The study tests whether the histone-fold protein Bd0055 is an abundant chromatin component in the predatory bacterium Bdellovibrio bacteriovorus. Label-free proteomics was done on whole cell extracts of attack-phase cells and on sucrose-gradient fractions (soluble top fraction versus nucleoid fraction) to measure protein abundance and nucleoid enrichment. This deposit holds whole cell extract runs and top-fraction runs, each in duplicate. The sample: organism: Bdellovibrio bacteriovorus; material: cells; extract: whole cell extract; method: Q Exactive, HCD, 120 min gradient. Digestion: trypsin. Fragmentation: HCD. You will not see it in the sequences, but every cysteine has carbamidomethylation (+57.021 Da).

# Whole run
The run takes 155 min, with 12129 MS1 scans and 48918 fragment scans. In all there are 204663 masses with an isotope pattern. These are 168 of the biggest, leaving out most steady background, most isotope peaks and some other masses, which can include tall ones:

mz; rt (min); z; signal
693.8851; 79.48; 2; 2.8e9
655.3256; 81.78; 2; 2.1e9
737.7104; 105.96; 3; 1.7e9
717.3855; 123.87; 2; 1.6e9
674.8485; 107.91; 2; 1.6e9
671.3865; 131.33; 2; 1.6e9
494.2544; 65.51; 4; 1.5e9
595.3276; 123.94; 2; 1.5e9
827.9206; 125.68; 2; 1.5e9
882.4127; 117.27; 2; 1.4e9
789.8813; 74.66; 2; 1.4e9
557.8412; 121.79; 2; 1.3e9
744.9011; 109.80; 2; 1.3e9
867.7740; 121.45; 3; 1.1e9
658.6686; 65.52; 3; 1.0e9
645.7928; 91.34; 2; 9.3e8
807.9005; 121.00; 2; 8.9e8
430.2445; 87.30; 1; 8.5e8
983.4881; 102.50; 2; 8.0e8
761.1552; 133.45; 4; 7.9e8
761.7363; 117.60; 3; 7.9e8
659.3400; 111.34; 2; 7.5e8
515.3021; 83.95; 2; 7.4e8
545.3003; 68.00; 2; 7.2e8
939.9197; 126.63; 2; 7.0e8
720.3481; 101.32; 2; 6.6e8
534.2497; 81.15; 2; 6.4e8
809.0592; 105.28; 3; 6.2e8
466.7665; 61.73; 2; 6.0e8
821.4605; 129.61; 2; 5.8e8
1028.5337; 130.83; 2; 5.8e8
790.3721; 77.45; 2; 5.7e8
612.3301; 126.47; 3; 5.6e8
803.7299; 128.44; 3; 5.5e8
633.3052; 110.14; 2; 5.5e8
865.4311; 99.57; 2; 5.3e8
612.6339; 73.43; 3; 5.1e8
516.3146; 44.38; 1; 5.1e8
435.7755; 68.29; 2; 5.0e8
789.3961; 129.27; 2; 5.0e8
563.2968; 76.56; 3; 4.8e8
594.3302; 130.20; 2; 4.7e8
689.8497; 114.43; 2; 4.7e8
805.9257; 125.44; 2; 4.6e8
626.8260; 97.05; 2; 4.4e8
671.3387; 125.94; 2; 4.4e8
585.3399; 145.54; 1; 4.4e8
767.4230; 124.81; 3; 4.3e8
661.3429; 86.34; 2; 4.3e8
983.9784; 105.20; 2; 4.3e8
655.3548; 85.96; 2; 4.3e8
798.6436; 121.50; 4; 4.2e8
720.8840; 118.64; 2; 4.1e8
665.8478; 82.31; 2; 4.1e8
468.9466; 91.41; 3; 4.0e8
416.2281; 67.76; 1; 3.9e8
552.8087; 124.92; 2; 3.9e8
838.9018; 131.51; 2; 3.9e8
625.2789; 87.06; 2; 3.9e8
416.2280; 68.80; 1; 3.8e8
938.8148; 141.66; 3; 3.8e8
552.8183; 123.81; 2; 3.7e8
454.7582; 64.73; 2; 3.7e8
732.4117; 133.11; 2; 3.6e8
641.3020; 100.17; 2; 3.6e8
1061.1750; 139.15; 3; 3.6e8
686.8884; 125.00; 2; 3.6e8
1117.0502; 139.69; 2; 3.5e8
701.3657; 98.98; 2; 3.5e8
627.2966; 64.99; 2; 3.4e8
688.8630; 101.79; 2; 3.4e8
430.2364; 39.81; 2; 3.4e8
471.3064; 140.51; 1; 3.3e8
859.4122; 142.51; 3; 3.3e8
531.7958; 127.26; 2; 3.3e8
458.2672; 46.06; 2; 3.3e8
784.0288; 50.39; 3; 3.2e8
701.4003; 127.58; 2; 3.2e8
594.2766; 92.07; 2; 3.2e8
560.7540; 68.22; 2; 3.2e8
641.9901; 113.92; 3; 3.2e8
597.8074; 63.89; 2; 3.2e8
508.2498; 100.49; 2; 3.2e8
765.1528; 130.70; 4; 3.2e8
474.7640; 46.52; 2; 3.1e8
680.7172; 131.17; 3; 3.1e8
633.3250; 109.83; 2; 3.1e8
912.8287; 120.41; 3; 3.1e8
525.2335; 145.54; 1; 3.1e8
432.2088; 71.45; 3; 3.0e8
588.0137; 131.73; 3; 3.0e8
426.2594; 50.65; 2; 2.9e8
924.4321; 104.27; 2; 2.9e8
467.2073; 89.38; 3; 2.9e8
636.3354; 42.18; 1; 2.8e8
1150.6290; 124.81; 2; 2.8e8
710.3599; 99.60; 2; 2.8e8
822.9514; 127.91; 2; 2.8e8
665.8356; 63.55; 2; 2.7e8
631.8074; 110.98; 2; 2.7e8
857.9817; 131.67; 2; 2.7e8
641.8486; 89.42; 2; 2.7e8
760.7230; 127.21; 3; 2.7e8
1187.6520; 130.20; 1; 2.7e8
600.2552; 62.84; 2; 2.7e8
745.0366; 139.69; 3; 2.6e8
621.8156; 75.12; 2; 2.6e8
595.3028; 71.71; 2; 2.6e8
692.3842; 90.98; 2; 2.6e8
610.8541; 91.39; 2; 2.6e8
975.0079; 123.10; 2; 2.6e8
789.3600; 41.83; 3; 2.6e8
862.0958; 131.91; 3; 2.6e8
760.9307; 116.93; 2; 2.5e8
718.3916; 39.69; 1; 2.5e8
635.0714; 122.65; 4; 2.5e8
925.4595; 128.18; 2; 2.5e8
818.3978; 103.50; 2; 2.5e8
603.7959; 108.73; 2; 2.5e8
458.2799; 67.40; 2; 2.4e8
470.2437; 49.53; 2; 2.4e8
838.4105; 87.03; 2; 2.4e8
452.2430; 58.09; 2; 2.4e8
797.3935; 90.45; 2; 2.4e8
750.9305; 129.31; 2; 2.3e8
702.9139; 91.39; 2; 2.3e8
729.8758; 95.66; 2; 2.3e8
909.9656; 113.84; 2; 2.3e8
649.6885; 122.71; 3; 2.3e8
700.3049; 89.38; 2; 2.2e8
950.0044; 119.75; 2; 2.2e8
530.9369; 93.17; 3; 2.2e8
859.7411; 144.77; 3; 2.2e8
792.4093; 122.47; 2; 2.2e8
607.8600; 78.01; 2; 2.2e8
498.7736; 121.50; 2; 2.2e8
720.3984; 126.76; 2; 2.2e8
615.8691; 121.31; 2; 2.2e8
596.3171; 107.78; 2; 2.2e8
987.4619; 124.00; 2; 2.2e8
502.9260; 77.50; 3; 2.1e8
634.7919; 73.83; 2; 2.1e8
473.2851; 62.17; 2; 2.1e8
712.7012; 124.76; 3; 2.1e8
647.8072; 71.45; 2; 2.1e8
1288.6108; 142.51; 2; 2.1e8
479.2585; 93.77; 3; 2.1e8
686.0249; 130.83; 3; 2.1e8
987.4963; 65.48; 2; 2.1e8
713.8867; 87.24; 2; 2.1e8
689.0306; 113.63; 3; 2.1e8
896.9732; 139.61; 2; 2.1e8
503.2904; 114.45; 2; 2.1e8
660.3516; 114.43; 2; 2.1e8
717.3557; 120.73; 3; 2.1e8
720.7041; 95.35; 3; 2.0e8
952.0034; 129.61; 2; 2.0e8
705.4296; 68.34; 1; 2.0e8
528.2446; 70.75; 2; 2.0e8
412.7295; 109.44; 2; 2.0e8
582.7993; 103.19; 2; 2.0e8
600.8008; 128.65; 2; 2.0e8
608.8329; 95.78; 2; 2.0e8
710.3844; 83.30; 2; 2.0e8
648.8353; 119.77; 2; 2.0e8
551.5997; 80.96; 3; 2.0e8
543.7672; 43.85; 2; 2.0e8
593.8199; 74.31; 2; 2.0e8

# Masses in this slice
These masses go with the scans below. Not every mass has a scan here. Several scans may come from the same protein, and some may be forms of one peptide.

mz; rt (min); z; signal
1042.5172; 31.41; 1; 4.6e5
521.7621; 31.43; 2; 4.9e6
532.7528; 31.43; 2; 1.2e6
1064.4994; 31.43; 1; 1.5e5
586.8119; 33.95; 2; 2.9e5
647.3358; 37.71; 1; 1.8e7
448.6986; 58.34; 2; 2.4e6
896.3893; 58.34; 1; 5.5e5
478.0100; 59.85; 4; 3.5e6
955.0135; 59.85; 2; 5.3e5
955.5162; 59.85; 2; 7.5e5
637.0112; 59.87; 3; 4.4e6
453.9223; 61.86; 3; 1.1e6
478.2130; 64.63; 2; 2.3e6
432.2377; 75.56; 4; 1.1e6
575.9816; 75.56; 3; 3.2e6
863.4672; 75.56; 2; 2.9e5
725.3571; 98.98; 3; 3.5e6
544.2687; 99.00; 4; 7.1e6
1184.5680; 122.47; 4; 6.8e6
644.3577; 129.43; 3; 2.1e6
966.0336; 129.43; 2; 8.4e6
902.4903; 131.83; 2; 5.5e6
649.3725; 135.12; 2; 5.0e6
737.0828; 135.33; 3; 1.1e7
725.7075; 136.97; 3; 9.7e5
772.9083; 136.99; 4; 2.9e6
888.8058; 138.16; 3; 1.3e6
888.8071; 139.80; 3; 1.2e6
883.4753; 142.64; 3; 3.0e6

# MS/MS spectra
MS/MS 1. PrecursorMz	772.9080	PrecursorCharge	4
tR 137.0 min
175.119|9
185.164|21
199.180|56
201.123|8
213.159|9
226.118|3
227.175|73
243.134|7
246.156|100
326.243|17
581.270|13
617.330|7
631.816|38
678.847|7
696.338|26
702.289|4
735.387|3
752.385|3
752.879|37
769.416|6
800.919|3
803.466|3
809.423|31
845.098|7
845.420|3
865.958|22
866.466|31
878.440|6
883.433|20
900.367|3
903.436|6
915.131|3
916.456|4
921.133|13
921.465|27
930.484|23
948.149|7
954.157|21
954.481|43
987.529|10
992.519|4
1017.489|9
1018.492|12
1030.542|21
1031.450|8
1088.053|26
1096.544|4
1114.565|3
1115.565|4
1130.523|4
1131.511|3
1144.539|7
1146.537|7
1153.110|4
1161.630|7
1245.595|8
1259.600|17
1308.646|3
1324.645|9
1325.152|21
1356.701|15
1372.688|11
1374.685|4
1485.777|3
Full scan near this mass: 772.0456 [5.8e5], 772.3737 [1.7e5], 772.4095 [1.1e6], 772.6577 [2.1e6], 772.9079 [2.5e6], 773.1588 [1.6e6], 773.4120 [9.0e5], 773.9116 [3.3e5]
Interpretation: ILVIDDDKDSLEILLEPLRWEGYDAR with an M+2 precursor
Confidence in the match: almost certain
Ion assignments:
175.119  y1
246.156  y2
581.270  y5
631.816  y10++
696.338  y11++
752.879  y12++
809.423  y13++
865.958  y14++
930.484  y15++
1030.542  y17++
1088.053  y18++
1324.645  y22++
883.433  y22+++
921.133  y23+++
954.157  y24+++
227.175  b2
326.243  b3
1114.565  b10
678.847  b12++
735.387  b13++
1245.595  y10-NH3
1096.544  b10-H2O
199.180  a2
185.164  internal-LV-CO
201.123  internal-SL
213.159  internal-LV
243.134  internal-LE
866.466  y14++ 13C
921.465  y23+++ 13C
1115.565  b10 13C
1325.152  y22++ 13C

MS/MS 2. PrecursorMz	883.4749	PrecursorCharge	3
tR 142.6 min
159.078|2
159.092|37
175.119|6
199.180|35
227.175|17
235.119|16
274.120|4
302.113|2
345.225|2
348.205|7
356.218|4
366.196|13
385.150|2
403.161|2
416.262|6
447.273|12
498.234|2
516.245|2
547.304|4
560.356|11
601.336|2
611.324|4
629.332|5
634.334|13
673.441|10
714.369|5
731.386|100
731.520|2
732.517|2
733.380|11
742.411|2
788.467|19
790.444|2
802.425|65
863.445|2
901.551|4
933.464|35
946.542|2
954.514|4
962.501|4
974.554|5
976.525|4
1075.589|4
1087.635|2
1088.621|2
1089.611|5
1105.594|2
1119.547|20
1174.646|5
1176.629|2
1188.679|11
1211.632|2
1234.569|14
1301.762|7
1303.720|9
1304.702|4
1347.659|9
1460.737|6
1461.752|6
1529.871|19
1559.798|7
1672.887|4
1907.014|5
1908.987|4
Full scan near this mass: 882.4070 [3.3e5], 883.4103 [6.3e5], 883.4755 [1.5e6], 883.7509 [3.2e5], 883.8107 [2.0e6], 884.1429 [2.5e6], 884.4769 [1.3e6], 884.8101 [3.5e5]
Interpretation: LIESWIPHIVILDWMAPSMAGLR
Confidence in the match: almost certain
Ion assignments:
175.119  y1
345.225  y3
416.262  y4
547.304  y5
634.334  y6
731.386  y7
366.196  y7++
802.425  y8
933.464  y9
1119.547  y10
1234.569  y11
1347.659  y12
1460.737  y13
1559.798  y14
1672.887  y15
1907.014  y17
1211.632  y21++
227.175  b2
356.218  b3
629.332  b5
742.411  b6
976.525  b8
1089.611  b9
1188.679  b10
1301.762  b11
1529.871  b13
714.369  y7-NH3
611.324  b5-H2O
199.180  a2
601.336  a5
235.119  internal-PH
274.120  internal-SW
302.113  internal-DW
348.205  internal-IPH
385.150  internal-ESW-H2O
403.161  internal-ESW
447.273  internal-PHIV
516.245  internal-IESW
560.356  internal-PHIVI
673.441  internal-PHIVIL
159.092  Imm-W
1461.752  y13 13C

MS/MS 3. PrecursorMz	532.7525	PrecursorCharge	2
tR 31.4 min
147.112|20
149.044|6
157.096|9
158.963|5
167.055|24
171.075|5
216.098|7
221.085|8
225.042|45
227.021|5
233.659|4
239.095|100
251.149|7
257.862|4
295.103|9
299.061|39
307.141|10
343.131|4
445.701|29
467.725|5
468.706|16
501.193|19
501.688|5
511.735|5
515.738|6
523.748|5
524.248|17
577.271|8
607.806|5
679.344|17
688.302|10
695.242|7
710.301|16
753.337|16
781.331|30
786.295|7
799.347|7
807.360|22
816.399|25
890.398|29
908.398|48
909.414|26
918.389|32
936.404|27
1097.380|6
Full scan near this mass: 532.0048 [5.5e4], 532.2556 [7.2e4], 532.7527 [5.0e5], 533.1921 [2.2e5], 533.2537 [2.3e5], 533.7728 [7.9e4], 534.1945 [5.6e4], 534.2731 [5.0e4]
Interpretation: GVTTEAEAHK + a sodium ion in place of a proton (+21.982 Da) (site open)
Confidence in the match: highly likely
Ion assignments:
147.112  y1
577.271  y5
807.360  y7
908.398  y8
157.096  b2
710.301  b7
781.331  b8
918.389  b9
688.302  y6-H2O
890.398  y8-H2O
445.701  y8-H2O++
753.337  a8
523.748  precursor-H2O++

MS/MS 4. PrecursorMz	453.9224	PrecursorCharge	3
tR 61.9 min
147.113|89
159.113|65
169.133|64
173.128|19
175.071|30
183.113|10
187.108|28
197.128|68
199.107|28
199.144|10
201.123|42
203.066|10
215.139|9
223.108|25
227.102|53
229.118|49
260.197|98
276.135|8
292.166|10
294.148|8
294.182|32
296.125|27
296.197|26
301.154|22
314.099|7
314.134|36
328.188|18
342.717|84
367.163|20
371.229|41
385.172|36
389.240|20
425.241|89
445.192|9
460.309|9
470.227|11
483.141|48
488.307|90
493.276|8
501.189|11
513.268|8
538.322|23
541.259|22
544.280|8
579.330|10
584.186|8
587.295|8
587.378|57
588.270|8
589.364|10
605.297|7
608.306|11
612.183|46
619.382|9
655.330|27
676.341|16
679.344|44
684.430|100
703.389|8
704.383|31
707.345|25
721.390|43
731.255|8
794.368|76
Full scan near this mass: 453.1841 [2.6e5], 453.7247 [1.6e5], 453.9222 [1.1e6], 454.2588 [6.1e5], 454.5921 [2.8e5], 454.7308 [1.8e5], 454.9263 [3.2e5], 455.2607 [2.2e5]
Interpretation: YKPESAPVVEIK
Confidence in the match: almost certain
Ion assignments:
147.113  y1
260.197  y2
389.240  y3
488.307  y4
587.378  y5
684.430  y6
342.717  y6++
292.166  b2
605.297  b5
371.229  y3-H2O
588.270  b5-NH3
294.148  b5-H2O++
296.125  internal-PES-H2O
296.197  internal-PVV
314.134  internal-PES
328.188  internal-VVE
385.172  internal-PESA
425.241  internal-PVVE
538.322  internal-PVVEI

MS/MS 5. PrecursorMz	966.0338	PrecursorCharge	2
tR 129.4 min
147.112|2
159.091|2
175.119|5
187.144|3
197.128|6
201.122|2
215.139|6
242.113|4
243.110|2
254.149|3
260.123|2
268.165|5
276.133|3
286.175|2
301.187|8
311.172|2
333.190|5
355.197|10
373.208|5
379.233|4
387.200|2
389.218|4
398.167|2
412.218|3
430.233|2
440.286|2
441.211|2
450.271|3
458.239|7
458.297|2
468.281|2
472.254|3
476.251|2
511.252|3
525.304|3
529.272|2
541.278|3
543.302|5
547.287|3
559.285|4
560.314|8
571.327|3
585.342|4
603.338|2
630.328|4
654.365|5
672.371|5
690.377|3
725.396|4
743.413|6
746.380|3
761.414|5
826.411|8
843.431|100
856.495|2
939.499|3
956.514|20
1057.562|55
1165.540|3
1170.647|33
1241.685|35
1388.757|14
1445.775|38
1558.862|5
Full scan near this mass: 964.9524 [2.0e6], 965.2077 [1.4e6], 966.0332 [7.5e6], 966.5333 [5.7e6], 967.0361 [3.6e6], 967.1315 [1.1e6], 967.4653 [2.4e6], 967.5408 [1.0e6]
Interpretation: LTASLGFAITIPGENISAR
Confidence in the match: almost certain
Ion assignments:
175.119  y1
333.190  y3
560.314  y5
746.380  y7
843.431  y8
956.514  y9
1057.562  y10
1170.647  y11
1241.685  y12
1388.757  y13
1445.775  y14
1558.862  y15
215.139  b2
286.175  b3
373.208  b4
690.377  b7
761.414  b8
826.411  y8-NH3
197.128  b2-H2O
268.165  b3-H2O
355.197  b4-H2O
468.281  b5-H2O
525.304  b6-H2O
672.371  b7-H2O
743.413  b8-H2O
856.495  b9-H2O
187.144  a2
201.122  internal-SL
242.113  internal-TAS-H2O
260.123  internal-TAS
276.133  internal-GFA
389.218  internal-LGFA
398.167  internal-PGEN
511.252  internal-PGENI

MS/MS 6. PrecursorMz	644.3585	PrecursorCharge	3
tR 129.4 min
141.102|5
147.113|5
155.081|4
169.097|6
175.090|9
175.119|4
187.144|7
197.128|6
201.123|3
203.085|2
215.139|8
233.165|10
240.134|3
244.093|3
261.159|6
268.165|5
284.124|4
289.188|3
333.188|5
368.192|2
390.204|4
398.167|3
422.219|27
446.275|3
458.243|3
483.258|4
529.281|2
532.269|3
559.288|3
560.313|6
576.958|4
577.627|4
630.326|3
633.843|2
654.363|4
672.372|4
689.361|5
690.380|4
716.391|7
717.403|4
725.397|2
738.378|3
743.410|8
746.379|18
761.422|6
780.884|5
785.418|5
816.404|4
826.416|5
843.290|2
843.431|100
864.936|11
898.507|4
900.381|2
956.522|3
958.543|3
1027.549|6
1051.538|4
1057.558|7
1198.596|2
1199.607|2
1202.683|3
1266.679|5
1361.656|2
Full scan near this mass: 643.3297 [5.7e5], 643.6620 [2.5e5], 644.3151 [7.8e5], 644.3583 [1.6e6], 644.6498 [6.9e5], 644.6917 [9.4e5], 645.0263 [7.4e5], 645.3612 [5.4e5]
The same neutral mass as scan 5, at another charge and at about the same time. Shared peaks include scan 5's b8, y1, y3, y5, y7, y8, y9 and y10.
Interpretation: LTASLGFAITIPGENISAR
Confidence in the match: almost certain
Ion assignments:
175.119  y1
333.188  y3
446.275  y4
560.313  y5
689.361  y6
746.379  y7
843.431  y8
422.219  y8++
956.522  y9
1057.558  y10
529.281  y10++
215.139  b2
690.380  b7
761.422  b8
197.128  b2-H2O
268.165  b3-H2O
672.372  b7-H2O
743.410  b8-H2O
187.144  a2
155.081  internal-PG
201.123  internal-SL
244.093  internal-EN
284.124  internal-PGE
398.167  internal-PGEN
Probably mixed in: LFEIGSTFFVK (2+, m/z 644.35): y1 147.113, b2 261.159, b3 390.204, y7 785.418, y8 898.507, y9 1027.549

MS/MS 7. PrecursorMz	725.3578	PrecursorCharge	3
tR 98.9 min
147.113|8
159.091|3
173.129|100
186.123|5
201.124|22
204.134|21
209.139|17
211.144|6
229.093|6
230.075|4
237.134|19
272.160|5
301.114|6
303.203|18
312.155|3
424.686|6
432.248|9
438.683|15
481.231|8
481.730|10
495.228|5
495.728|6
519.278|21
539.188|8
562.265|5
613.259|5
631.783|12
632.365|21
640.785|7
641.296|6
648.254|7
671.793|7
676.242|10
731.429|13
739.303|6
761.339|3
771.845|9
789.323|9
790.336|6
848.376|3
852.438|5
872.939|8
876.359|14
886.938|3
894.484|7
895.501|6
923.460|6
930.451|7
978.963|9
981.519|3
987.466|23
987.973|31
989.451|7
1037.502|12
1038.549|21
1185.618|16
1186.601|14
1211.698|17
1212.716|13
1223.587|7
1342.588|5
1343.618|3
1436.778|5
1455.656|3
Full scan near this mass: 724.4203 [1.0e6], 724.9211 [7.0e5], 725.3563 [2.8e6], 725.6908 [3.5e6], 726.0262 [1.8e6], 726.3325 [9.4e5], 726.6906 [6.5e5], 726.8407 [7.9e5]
Interpretation: TVNDGHDHLFGSYVLSEVGK
Confidence in the match: almost certain
Ion assignments:
147.113  y1
204.134  y2
303.203  y3
432.248  y4
519.278  y5
632.365  y6
731.429  y7
894.484  y8
981.519  y9
1038.549  y10
1185.618  y11
872.939  y16++
930.451  y17++
987.466  y18++
201.124  b2
739.303  b7
876.359  b8
438.683  b8++
989.451  b9
495.228  b9++
640.785  b12++
771.845  b14++
186.123  y2-H2O
978.963  y18-NH3++
631.783  b12-H2O++
173.129  a2
230.075  internal-ND
495.728  b9++ 13C
987.973  y18++ 13C

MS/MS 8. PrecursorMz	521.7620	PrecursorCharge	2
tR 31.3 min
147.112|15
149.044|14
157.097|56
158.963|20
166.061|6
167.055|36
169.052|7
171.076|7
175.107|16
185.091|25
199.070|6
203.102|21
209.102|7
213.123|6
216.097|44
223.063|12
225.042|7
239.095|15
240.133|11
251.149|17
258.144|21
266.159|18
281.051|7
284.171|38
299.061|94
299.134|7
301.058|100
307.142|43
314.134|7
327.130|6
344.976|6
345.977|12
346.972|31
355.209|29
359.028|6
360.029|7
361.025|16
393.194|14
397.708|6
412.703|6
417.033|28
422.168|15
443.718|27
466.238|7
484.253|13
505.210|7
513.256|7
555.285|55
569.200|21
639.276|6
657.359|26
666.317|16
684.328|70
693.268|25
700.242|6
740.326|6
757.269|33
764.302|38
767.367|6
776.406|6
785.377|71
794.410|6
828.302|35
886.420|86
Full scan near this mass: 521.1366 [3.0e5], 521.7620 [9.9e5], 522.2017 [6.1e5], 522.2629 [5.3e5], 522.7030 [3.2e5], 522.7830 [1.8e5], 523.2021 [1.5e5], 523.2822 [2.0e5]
Relative to scan 3, this peptide measures about 21.98 Da lighter. Shared peaks include scan 3's b2 and y1. Moved by the same mass: that scan's y5 to 555.285, y7 to 785.377, y8 to 886.420.
Interpretation: GVTTEAEAHK
Confidence in the match: almost certain
Ion assignments:
147.112  y1
284.171  y2
355.209  y3
484.253  y4
555.285  y5
684.328  y6
785.377  y7
393.194  y7++
886.420  y8
443.718  y8++
157.097  b2
258.144  b3
266.159  y2-H2O
466.238  y4-H2O
666.317  y6-H2O
767.367  y7-H2O
240.133  b3-H2O
513.256  precursor-NH3++

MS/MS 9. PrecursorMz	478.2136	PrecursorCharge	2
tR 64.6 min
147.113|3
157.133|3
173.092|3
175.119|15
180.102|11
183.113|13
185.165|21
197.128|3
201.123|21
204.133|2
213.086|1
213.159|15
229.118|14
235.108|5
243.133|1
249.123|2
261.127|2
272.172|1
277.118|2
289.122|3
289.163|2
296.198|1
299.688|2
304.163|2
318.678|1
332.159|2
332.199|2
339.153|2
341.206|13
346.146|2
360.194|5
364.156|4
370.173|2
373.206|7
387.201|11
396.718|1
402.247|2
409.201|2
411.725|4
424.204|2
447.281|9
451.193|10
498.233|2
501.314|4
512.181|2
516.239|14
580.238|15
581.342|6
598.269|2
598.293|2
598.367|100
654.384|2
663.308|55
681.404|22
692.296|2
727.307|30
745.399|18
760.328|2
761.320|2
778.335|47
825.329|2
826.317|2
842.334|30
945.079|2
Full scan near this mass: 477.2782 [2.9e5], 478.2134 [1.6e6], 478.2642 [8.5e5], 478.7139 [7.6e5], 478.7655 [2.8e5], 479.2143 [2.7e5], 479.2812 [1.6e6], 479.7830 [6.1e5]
Interpretation: LDFEM(ox)ER
Confidence in the match: almost certain
Ion assignments:
175.119  y1
304.163  y2
451.193  y3
580.238  y4
727.307  y5
364.156  y5++
842.334  y6
229.118  b2
387.201  y3-CH4SO
516.239  y4-CH4SO
663.308  y5-CH4SO
332.159  y5-CH4SO++
778.335  y6-CH4SO
201.123  a2

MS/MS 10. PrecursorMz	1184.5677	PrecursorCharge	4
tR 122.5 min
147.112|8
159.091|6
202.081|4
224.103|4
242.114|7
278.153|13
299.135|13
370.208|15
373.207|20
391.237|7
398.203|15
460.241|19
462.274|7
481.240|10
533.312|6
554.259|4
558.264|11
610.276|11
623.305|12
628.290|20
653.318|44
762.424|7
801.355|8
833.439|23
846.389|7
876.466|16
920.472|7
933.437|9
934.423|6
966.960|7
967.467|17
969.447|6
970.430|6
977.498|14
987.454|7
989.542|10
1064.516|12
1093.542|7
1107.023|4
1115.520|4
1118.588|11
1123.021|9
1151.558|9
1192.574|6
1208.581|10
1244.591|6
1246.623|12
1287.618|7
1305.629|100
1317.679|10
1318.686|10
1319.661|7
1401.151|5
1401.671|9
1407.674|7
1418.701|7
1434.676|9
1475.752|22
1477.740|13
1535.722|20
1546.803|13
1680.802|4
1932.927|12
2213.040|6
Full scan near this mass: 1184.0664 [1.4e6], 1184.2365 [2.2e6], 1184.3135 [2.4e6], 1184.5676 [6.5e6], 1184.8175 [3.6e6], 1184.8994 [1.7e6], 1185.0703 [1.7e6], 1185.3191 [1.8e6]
Interpretation: no reliable match

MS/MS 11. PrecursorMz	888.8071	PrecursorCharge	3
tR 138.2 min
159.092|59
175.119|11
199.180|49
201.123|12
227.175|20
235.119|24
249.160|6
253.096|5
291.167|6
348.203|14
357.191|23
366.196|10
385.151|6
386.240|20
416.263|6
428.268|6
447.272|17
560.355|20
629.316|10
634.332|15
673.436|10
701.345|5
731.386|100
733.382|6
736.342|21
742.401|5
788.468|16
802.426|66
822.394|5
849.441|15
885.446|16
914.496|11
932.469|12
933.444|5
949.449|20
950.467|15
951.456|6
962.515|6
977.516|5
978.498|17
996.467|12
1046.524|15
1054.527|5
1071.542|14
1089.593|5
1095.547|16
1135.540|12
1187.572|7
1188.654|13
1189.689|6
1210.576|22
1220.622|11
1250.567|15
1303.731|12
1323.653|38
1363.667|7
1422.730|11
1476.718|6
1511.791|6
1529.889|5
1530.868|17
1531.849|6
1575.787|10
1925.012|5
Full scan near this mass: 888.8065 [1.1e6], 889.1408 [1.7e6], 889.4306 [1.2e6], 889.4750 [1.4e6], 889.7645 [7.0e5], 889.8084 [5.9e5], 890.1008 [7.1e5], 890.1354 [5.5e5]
Against scan 2, the neutral mass is about 16.00 Da heavier. Recurring here: scan 2's b10, b13, y1, y4, y6, y7, y7++ and y8. Moved by the same mass: scan 2's y9 to 949.449, y10 to 1135.540, y11 to 1250.567, y12 to 1363.667, y13 to 1476.718.
Interpretation: LIESWIPHIVILDWM(ox)APSMAGLR
Confidence in the match: almost certain
Ion assignments:
175.119  y1
416.263  y4
634.332  y6
731.386  y7
366.196  y7++
802.426  y8
949.449  y9
1135.540  y10
1250.567  y11
1363.667  y12
1476.718  y13
1575.787  y14
227.175  b2
742.401  b6
1089.593  b9
1188.654  b10
1529.889  b13
357.191  y7-H2O++
1071.542  y10-CH4SO
1511.791  y14-CH4SO
199.180  a2
235.119  internal-PH
348.203  internal-IPH
447.272  internal-PHIV
560.355  internal-PHIVI
673.436  internal-PHIVIL
159.092  Imm-W

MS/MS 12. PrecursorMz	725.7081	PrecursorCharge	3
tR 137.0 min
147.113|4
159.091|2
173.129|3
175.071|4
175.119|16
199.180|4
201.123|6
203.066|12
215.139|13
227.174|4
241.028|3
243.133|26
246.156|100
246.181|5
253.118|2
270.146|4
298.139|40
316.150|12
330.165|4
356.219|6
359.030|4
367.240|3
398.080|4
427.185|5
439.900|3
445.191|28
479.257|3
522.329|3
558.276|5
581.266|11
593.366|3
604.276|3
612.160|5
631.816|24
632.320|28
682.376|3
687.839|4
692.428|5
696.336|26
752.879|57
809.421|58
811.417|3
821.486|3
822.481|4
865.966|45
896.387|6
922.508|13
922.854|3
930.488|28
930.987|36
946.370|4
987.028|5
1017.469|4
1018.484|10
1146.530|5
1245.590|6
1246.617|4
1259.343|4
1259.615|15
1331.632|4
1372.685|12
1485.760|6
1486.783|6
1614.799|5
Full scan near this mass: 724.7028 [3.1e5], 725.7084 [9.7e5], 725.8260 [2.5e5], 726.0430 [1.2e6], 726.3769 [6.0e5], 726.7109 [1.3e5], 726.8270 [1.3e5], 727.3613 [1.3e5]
Interpretation: DSLEILLEPLRWEGYDAR
Confidence in the match: almost certain
Ion assignments:
175.119  y1
246.156  y2
581.266  y5
896.387  y7
631.816  y10++
696.336  y11++
752.879  y12++
809.421  y13++
865.966  y14++
930.488  y15++
987.028  y16++
203.066  b2
316.150  b3
445.191  b4
558.276  b5
1245.590  y10-NH3
298.139  b3-H2O
427.185  b4-H2O
175.071  a2
173.129  internal-SL-CO
199.180  internal-IL-CO
201.123  internal-SL
215.139  internal-LE-CO
227.174  internal-IL
243.133  internal-LE
330.165  internal-SLE
356.219  internal-LEI
159.091  Imm-W
632.320  y10++ 13C
930.987  y15++ 13C

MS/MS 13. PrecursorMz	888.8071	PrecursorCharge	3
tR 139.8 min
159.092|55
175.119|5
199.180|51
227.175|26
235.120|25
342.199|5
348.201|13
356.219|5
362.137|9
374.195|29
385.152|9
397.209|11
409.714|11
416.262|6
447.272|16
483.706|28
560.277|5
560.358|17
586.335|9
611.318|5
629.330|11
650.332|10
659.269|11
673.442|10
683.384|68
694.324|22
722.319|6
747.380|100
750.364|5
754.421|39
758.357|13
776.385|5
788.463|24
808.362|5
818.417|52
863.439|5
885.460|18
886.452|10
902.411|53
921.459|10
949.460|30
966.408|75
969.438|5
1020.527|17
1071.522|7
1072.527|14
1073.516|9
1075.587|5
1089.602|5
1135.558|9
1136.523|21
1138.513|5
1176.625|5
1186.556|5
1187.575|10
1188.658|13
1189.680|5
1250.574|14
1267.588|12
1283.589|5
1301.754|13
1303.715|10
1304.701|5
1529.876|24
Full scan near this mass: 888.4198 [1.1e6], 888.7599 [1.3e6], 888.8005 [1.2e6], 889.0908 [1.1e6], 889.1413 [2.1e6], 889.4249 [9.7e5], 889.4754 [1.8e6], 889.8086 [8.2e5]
Same precursor as scan 11, but 2 min later. A modification may sit on another residue here, which would move the fragments between the two sites. Recurring here: that scan's b9, b10, b13, y1, y4, y9, y10 and y11.
Interpretation: LIESWIPHIVILDWMAPSM(ox)AGLR
Confidence in the match: almost certain
Ion assignments:
175.119  y1
416.262  y4
650.332  y6
747.380  y7
374.195  y7++
818.417  y8
409.714  y8++
949.460  y9
1135.558  y10
1250.574  y11
227.175  b2
356.219  b3
629.330  b5
1089.602  b9
1188.658  b10
1301.754  b11
1529.876  b13
586.335  y6-CH4SO
683.384  y7-CH4SO
754.421  y8-CH4SO
885.460  y9-CH4SO
611.318  b5-H2O
199.180  a2
235.120  internal-PH
348.201  internal-IPH
447.272  internal-PHIV
560.358  internal-PHIVI
673.442  internal-PHIVIL
159.092  Imm-W

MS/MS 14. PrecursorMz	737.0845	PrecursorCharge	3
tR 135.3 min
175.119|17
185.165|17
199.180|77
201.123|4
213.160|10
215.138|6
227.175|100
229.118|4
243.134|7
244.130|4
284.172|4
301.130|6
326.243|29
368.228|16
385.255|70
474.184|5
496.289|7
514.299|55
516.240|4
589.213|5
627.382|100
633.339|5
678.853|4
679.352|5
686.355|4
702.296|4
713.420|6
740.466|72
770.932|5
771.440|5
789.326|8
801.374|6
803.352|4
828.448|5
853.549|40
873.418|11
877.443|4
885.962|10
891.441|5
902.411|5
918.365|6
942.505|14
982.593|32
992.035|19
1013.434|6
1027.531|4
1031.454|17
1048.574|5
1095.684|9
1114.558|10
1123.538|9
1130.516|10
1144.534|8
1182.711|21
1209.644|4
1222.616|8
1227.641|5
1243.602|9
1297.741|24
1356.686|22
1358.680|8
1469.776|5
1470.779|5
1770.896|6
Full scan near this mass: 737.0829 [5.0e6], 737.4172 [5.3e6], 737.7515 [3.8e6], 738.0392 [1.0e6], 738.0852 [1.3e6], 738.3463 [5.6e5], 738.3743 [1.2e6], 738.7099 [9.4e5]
Interpretation: ILVIDDDKDSLEILLEPLR
Confidence in the match: almost certain
Ion assignments:
175.119  y1
385.255  y3
514.299  y4
627.382  y5
740.466  y6
853.549  y7
982.593  y8
1095.684  y9
1182.711  y10
1297.741  y11
713.420  y12++
770.932  y13++
828.448  y14++
1770.896  y15
885.962  y15++
942.505  y16++
992.035  y17++
1048.574  y18++
227.175  b2
326.243  b3
1027.531  b9
1114.558  b10
1227.641  b11
1356.686  b12
678.853  b12++
1469.776  b13
368.228  y3-NH3
496.289  y4-H2O
877.443  y15-NH3++
1209.644  b11-H2O
199.180  a2
185.165  internal-LV-CO
201.123  internal-SL
213.160  internal-LV
215.138  internal-LE-CO
229.118  internal-ID
243.134  internal-LE
244.130  internal-DK
474.184  internal-DDDK
679.352  b12++ 13C
771.440  y13++ 13C
1470.779  b13 13C
Probably mixed in: YHFTIQTVVDDFLTTFHK (3+, m/z 738.04): y2 284.172, b2 301.130, y5 633.339, b7 891.441, y9 1123.538, y10 1222.616

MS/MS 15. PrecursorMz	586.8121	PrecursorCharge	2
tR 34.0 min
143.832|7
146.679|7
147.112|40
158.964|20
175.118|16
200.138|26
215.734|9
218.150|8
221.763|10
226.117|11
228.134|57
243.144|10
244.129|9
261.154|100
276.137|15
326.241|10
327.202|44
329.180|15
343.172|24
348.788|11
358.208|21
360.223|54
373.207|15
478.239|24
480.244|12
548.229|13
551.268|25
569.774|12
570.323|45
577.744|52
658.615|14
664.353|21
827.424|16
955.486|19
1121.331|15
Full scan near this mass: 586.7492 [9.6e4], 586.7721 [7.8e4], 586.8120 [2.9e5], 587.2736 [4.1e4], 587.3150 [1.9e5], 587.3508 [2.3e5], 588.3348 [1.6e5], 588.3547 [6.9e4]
Interpretation: RADHALYQAK
Confidence in the match: almost certain
Ion assignments:
147.112  y1
218.150  y2
343.172  b3
551.268  b5
276.137  b5++
664.353  b6
827.424  b7
955.486  b8
478.239  b8++
200.138  y2-H2O
329.180  y3-NH3

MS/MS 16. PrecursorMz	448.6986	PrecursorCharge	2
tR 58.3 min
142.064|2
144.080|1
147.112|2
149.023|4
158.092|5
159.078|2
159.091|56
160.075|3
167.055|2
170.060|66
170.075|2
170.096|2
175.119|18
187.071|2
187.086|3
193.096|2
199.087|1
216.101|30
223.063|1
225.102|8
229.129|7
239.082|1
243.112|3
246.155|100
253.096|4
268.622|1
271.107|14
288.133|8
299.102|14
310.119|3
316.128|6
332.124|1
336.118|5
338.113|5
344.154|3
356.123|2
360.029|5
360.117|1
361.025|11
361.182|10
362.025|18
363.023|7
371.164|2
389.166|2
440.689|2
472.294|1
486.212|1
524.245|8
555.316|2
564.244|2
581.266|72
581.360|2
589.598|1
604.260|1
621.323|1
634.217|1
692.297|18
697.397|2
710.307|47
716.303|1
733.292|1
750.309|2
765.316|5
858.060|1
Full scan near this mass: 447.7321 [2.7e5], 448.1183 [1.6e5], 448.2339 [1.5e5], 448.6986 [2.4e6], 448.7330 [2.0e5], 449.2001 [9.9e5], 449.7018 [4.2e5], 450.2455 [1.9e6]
Compared with scan 12, this peptide measures about 1278.72 Da lighter. Shared peaks include scan 12's y1, y2 and y5.
Interpretation: WEGYDAR
Confidence in the match: almost certain
Ion assignments:
175.119  y1
246.155  y2
361.182  y3
524.245  y4
581.266  y5
710.307  y6
316.128  b2
158.092  y1-NH3
229.129  y2-NH3
344.154  y3-NH3
564.244  y5-NH3
692.297  y6-H2O
288.133  a2
159.078  internal-EG-CO
187.071  internal-EG
336.118  internal-GYD
159.091  Imm-W

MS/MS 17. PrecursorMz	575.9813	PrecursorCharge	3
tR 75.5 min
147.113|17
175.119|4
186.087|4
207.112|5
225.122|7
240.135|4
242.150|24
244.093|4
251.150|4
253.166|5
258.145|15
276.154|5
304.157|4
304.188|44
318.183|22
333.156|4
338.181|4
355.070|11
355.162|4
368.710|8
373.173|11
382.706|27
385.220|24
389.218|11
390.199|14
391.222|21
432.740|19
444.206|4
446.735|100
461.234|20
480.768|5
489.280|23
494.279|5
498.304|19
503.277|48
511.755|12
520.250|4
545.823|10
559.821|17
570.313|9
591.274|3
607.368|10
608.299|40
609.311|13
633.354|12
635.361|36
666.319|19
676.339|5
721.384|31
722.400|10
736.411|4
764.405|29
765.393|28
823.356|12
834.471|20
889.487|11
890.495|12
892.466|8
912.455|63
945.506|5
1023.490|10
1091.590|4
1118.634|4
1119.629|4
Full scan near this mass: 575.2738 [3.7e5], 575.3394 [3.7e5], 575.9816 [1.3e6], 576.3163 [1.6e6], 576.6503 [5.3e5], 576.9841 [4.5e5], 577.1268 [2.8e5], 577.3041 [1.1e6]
Interpretation: IRDLHEQLLFANEK
Confidence in the match: almost certain
Ion assignments:
147.113  y1
276.154  y2
390.199  y3
461.234  y4
608.299  y5
721.384  y6
834.471  y7
385.220  b3
498.304  b4
635.361  b5
318.183  b5++
764.405  b6
382.706  b6++
892.466  b7
446.735  b7++
503.277  b8++
1118.634  b9
559.821  b9++
633.354  b10++
258.145  y2-H2O
373.173  y3-NH3
444.206  y4-NH3
591.274  y5-NH3
945.506  y8-NH3
253.166  b2-NH3
607.368  a5
736.411  a6
186.087  internal-AN
242.150  internal-QL
244.093  internal-NE
251.150  internal-LH
333.156  internal-FAN
1119.629  b9 13C

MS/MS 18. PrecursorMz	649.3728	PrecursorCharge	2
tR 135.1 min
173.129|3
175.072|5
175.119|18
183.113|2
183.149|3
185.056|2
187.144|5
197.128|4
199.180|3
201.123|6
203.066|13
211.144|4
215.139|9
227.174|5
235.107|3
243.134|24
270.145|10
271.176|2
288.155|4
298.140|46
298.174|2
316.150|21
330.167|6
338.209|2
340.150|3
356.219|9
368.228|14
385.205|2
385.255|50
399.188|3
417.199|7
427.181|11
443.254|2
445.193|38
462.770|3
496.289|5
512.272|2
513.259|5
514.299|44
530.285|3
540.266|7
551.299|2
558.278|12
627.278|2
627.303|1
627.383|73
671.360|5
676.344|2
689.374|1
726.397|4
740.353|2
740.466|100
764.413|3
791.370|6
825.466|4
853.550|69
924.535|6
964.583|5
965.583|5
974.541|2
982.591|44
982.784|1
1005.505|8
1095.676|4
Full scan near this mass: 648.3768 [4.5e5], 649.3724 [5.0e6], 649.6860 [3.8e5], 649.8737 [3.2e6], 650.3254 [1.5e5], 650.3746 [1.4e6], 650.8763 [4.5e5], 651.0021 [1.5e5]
Compared with scan 12, the neutral mass is about 877.37 Da lighter. The peaks in common include scan 12's b2, b3, b4, b5 and y1.
Interpretation: DSLEILLEPLR
Confidence in the match: almost certain
Ion assignments:
175.119  y1
385.255  y3
514.299  y4
627.383  y5
740.466  y6
853.550  y7
982.591  y8
1095.676  y9
203.066  b2
316.150  b3
445.193  b4
558.278  b5
671.360  b6
271.176  y2-NH3
368.228  y3-NH3
496.289  y4-H2O
964.583  y8-H2O
185.056  b2-H2O
298.140  b3-H2O
427.181  b4-H2O
540.266  b5-H2O
175.072  a2
288.155  a3
417.199  a4
530.285  a5
173.129  internal-SL-CO
183.113  internal-SL-H2O
183.149  internal-PL-CO
199.180  internal-IL-CO
201.123  internal-SL
211.144  internal-PL
215.139  internal-LE-CO
227.174  internal-IL
243.134  internal-LE
330.167  internal-SLE
338.209  internal-LEI-H2O
356.219  internal-LEI
443.254  internal-SLEI
965.583  y8-H2O 13C

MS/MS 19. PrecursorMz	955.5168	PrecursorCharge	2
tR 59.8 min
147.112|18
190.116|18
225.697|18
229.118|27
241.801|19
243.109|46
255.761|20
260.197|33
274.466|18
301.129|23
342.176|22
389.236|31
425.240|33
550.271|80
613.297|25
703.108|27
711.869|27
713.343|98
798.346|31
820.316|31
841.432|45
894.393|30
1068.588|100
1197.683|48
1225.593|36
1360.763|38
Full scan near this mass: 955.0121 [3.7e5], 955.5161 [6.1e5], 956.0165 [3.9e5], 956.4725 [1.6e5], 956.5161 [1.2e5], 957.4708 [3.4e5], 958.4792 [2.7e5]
Interpretation: NQVAHYKPESAPVVEIK with an M+1 precursor
Confidence in the match: almost certain
Ion assignments:
147.112  y1
260.197  y2
389.236  y3
1068.588  y10
243.109  b2
342.176  b3
550.271  b5
713.343  b6
841.432  b7
1225.593  b11
613.297  b11++
229.118  internal-VE
301.129  internal-HY
425.240  internal-PVVE

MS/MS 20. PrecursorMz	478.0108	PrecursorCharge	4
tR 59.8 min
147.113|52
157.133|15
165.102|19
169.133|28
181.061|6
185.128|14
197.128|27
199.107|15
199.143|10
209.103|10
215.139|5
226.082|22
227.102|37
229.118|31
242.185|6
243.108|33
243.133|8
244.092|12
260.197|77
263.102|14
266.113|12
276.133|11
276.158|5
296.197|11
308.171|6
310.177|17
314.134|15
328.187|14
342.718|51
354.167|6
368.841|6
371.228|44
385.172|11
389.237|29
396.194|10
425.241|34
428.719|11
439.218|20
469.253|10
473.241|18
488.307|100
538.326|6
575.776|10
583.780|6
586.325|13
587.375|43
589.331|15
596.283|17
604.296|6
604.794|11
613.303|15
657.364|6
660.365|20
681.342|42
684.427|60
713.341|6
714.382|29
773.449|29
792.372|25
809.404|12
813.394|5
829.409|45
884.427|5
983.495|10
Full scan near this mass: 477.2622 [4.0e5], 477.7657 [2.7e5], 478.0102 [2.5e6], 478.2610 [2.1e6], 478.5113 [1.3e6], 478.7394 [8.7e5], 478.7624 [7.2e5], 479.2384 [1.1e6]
Relative to scan 4, the neutral mass is about 549.27 Da heavier. Recurring here: that scan's y1, y2, y3, y4, y5, y6 and y6++.
Interpretation: NQVAHYKPESAPVVEIK
Confidence in the match: almost certain
Ion assignments:
147.113  y1
260.197  y2
389.237  y3
488.307  y4
587.375  y5
684.427  y6
342.718  y6++
243.108  b2
713.341  b6
613.303  b11++
242.185  y2-H2O
371.228  y3-H2O
226.082  b2-NH3
604.296  b11-H2O++
169.133  internal-PV-CO
197.128  internal-PV
199.107  internal-PE-CO
199.143  internal-VV
209.103  internal-AH
215.139  internal-EI-CO
227.102  internal-PE
229.118  internal-VE
243.133  internal-EI
296.197  internal-PVV
308.171  internal-VAH
310.177  internal-VVE-H2O
314.134  internal-PES
328.187  internal-VVE
385.172  internal-PESA
425.241  internal-PVVE
538.326  internal-PVVEI

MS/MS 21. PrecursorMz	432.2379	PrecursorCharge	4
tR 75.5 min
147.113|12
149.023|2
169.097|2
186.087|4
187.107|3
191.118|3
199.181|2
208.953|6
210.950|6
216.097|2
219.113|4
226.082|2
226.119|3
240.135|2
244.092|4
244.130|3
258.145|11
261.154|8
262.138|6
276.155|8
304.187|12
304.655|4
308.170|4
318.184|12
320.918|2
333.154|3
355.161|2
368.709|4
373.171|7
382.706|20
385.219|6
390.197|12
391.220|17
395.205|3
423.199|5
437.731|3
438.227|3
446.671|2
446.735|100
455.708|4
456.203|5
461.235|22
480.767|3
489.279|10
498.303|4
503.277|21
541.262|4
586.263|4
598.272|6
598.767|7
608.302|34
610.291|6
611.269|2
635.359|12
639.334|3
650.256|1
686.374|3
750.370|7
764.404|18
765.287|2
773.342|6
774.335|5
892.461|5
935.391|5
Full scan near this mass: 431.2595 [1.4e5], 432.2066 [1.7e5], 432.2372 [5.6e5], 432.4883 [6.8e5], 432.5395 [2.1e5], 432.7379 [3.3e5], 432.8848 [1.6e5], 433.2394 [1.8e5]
Same neutral mass as scan 17, in a different charge state and at about the same time. Recurring here: scan 17's b7, b7++, b8++, y1, y2, y3, y4 and y5.
Interpretation: IRDLHEQLLFANEK
Confidence in the match: almost certain
Ion assignments:
147.113  y1
276.155  y2
390.197  y3
461.235  y4
608.302  y5
304.655  y5++
385.219  b3
498.303  b4
635.359  b5
318.184  b5++
764.404  b6
382.706  b6++
892.461  b7
446.735  b7++
503.277  b8++
258.145  y2-H2O
373.171  y3-NH3
437.731  b7-H2O++
186.087  internal-AN
191.118  internal-FA-CO
216.097  internal-NE-CO
219.113  internal-FA
226.082  internal-NE-H2O
244.092  internal-NE
333.154  internal-FAN

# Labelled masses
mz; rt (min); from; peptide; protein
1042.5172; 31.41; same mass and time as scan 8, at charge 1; GVTTEAEAHK; pleD
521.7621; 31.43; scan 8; GVTTEAEAHK; pleD
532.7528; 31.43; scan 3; GVTTEAEAHK + a sodium ion in place of a proton (+21.982 Da) (site open); pleD
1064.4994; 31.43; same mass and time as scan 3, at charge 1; GVTTEAEAHK and a sodium ion in place of a proton (+21.982 Da), position not fixed by the fragments; pleD
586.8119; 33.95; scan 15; RADHALYQAK; pleD
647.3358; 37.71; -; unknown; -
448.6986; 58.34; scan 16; WEGYDAR; pleD
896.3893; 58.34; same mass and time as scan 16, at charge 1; WEGYDAR; pleD
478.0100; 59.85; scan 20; NQVAHYKPESAPVVEIK; pleD
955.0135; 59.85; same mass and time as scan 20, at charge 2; NQVAHYKPESAPVVEIK; pleD
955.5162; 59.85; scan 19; NQVAHYKPESAPVVEIK with an M+1 precursor; pleD
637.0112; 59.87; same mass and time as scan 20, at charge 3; NQVAHYKPESAPVVEIK; pleD
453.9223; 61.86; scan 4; YKPESAPVVEIK; pleD
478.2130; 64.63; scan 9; LDFEM(ox)ER; pleD
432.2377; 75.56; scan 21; IRDLHEQLLFANEK; pleD
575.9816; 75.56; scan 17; IRDLHEQLLFANEK; pleD
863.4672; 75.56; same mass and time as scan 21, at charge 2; IRDLHEQLLFANEK; pleD
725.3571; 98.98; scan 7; TVNDGHDHLFGSYVLSEVGK; pleD
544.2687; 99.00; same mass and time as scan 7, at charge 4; TVNDGHDHLFGSYVLSEVGK; pleD
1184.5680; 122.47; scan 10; unknown; -
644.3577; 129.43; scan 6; LTASLGFAITIPGENISAR; pleD
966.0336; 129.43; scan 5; LTASLGFAITIPGENISAR; pleD
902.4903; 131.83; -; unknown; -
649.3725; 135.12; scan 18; DSLEILLEPLR; pleD
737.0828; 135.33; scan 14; ILVIDDDKDSLEILLEPLR; pleD
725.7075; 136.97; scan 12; DSLEILLEPLRWEGYDAR; pleD
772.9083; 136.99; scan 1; ILVIDDDKDSLEILLEPLRWEGYDAR with an M+2 precursor; pleD
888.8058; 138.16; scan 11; LIESWIPHIVILDWM(ox)APSMAGLR; pleD
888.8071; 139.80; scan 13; LIESWIPHIVILDWMAPSM(ox)AGLR; pleD
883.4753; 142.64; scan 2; LIESWIPHIVILDWMAPSMAGLR; pleD

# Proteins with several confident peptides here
- Scans 1, 2, 3, 4, 5, 6, 7, 8, 9, 11, 12, 13, 14, 15, 16, 17, 18, 19, 20 and 21: 14 peptides of diguanylate cyclase (pleD, Q6MQU2). These scans cover residues 26-84, 141-154, 177-183, 203-222, 279-297, 302-311 and 316-332 of its 343 residues.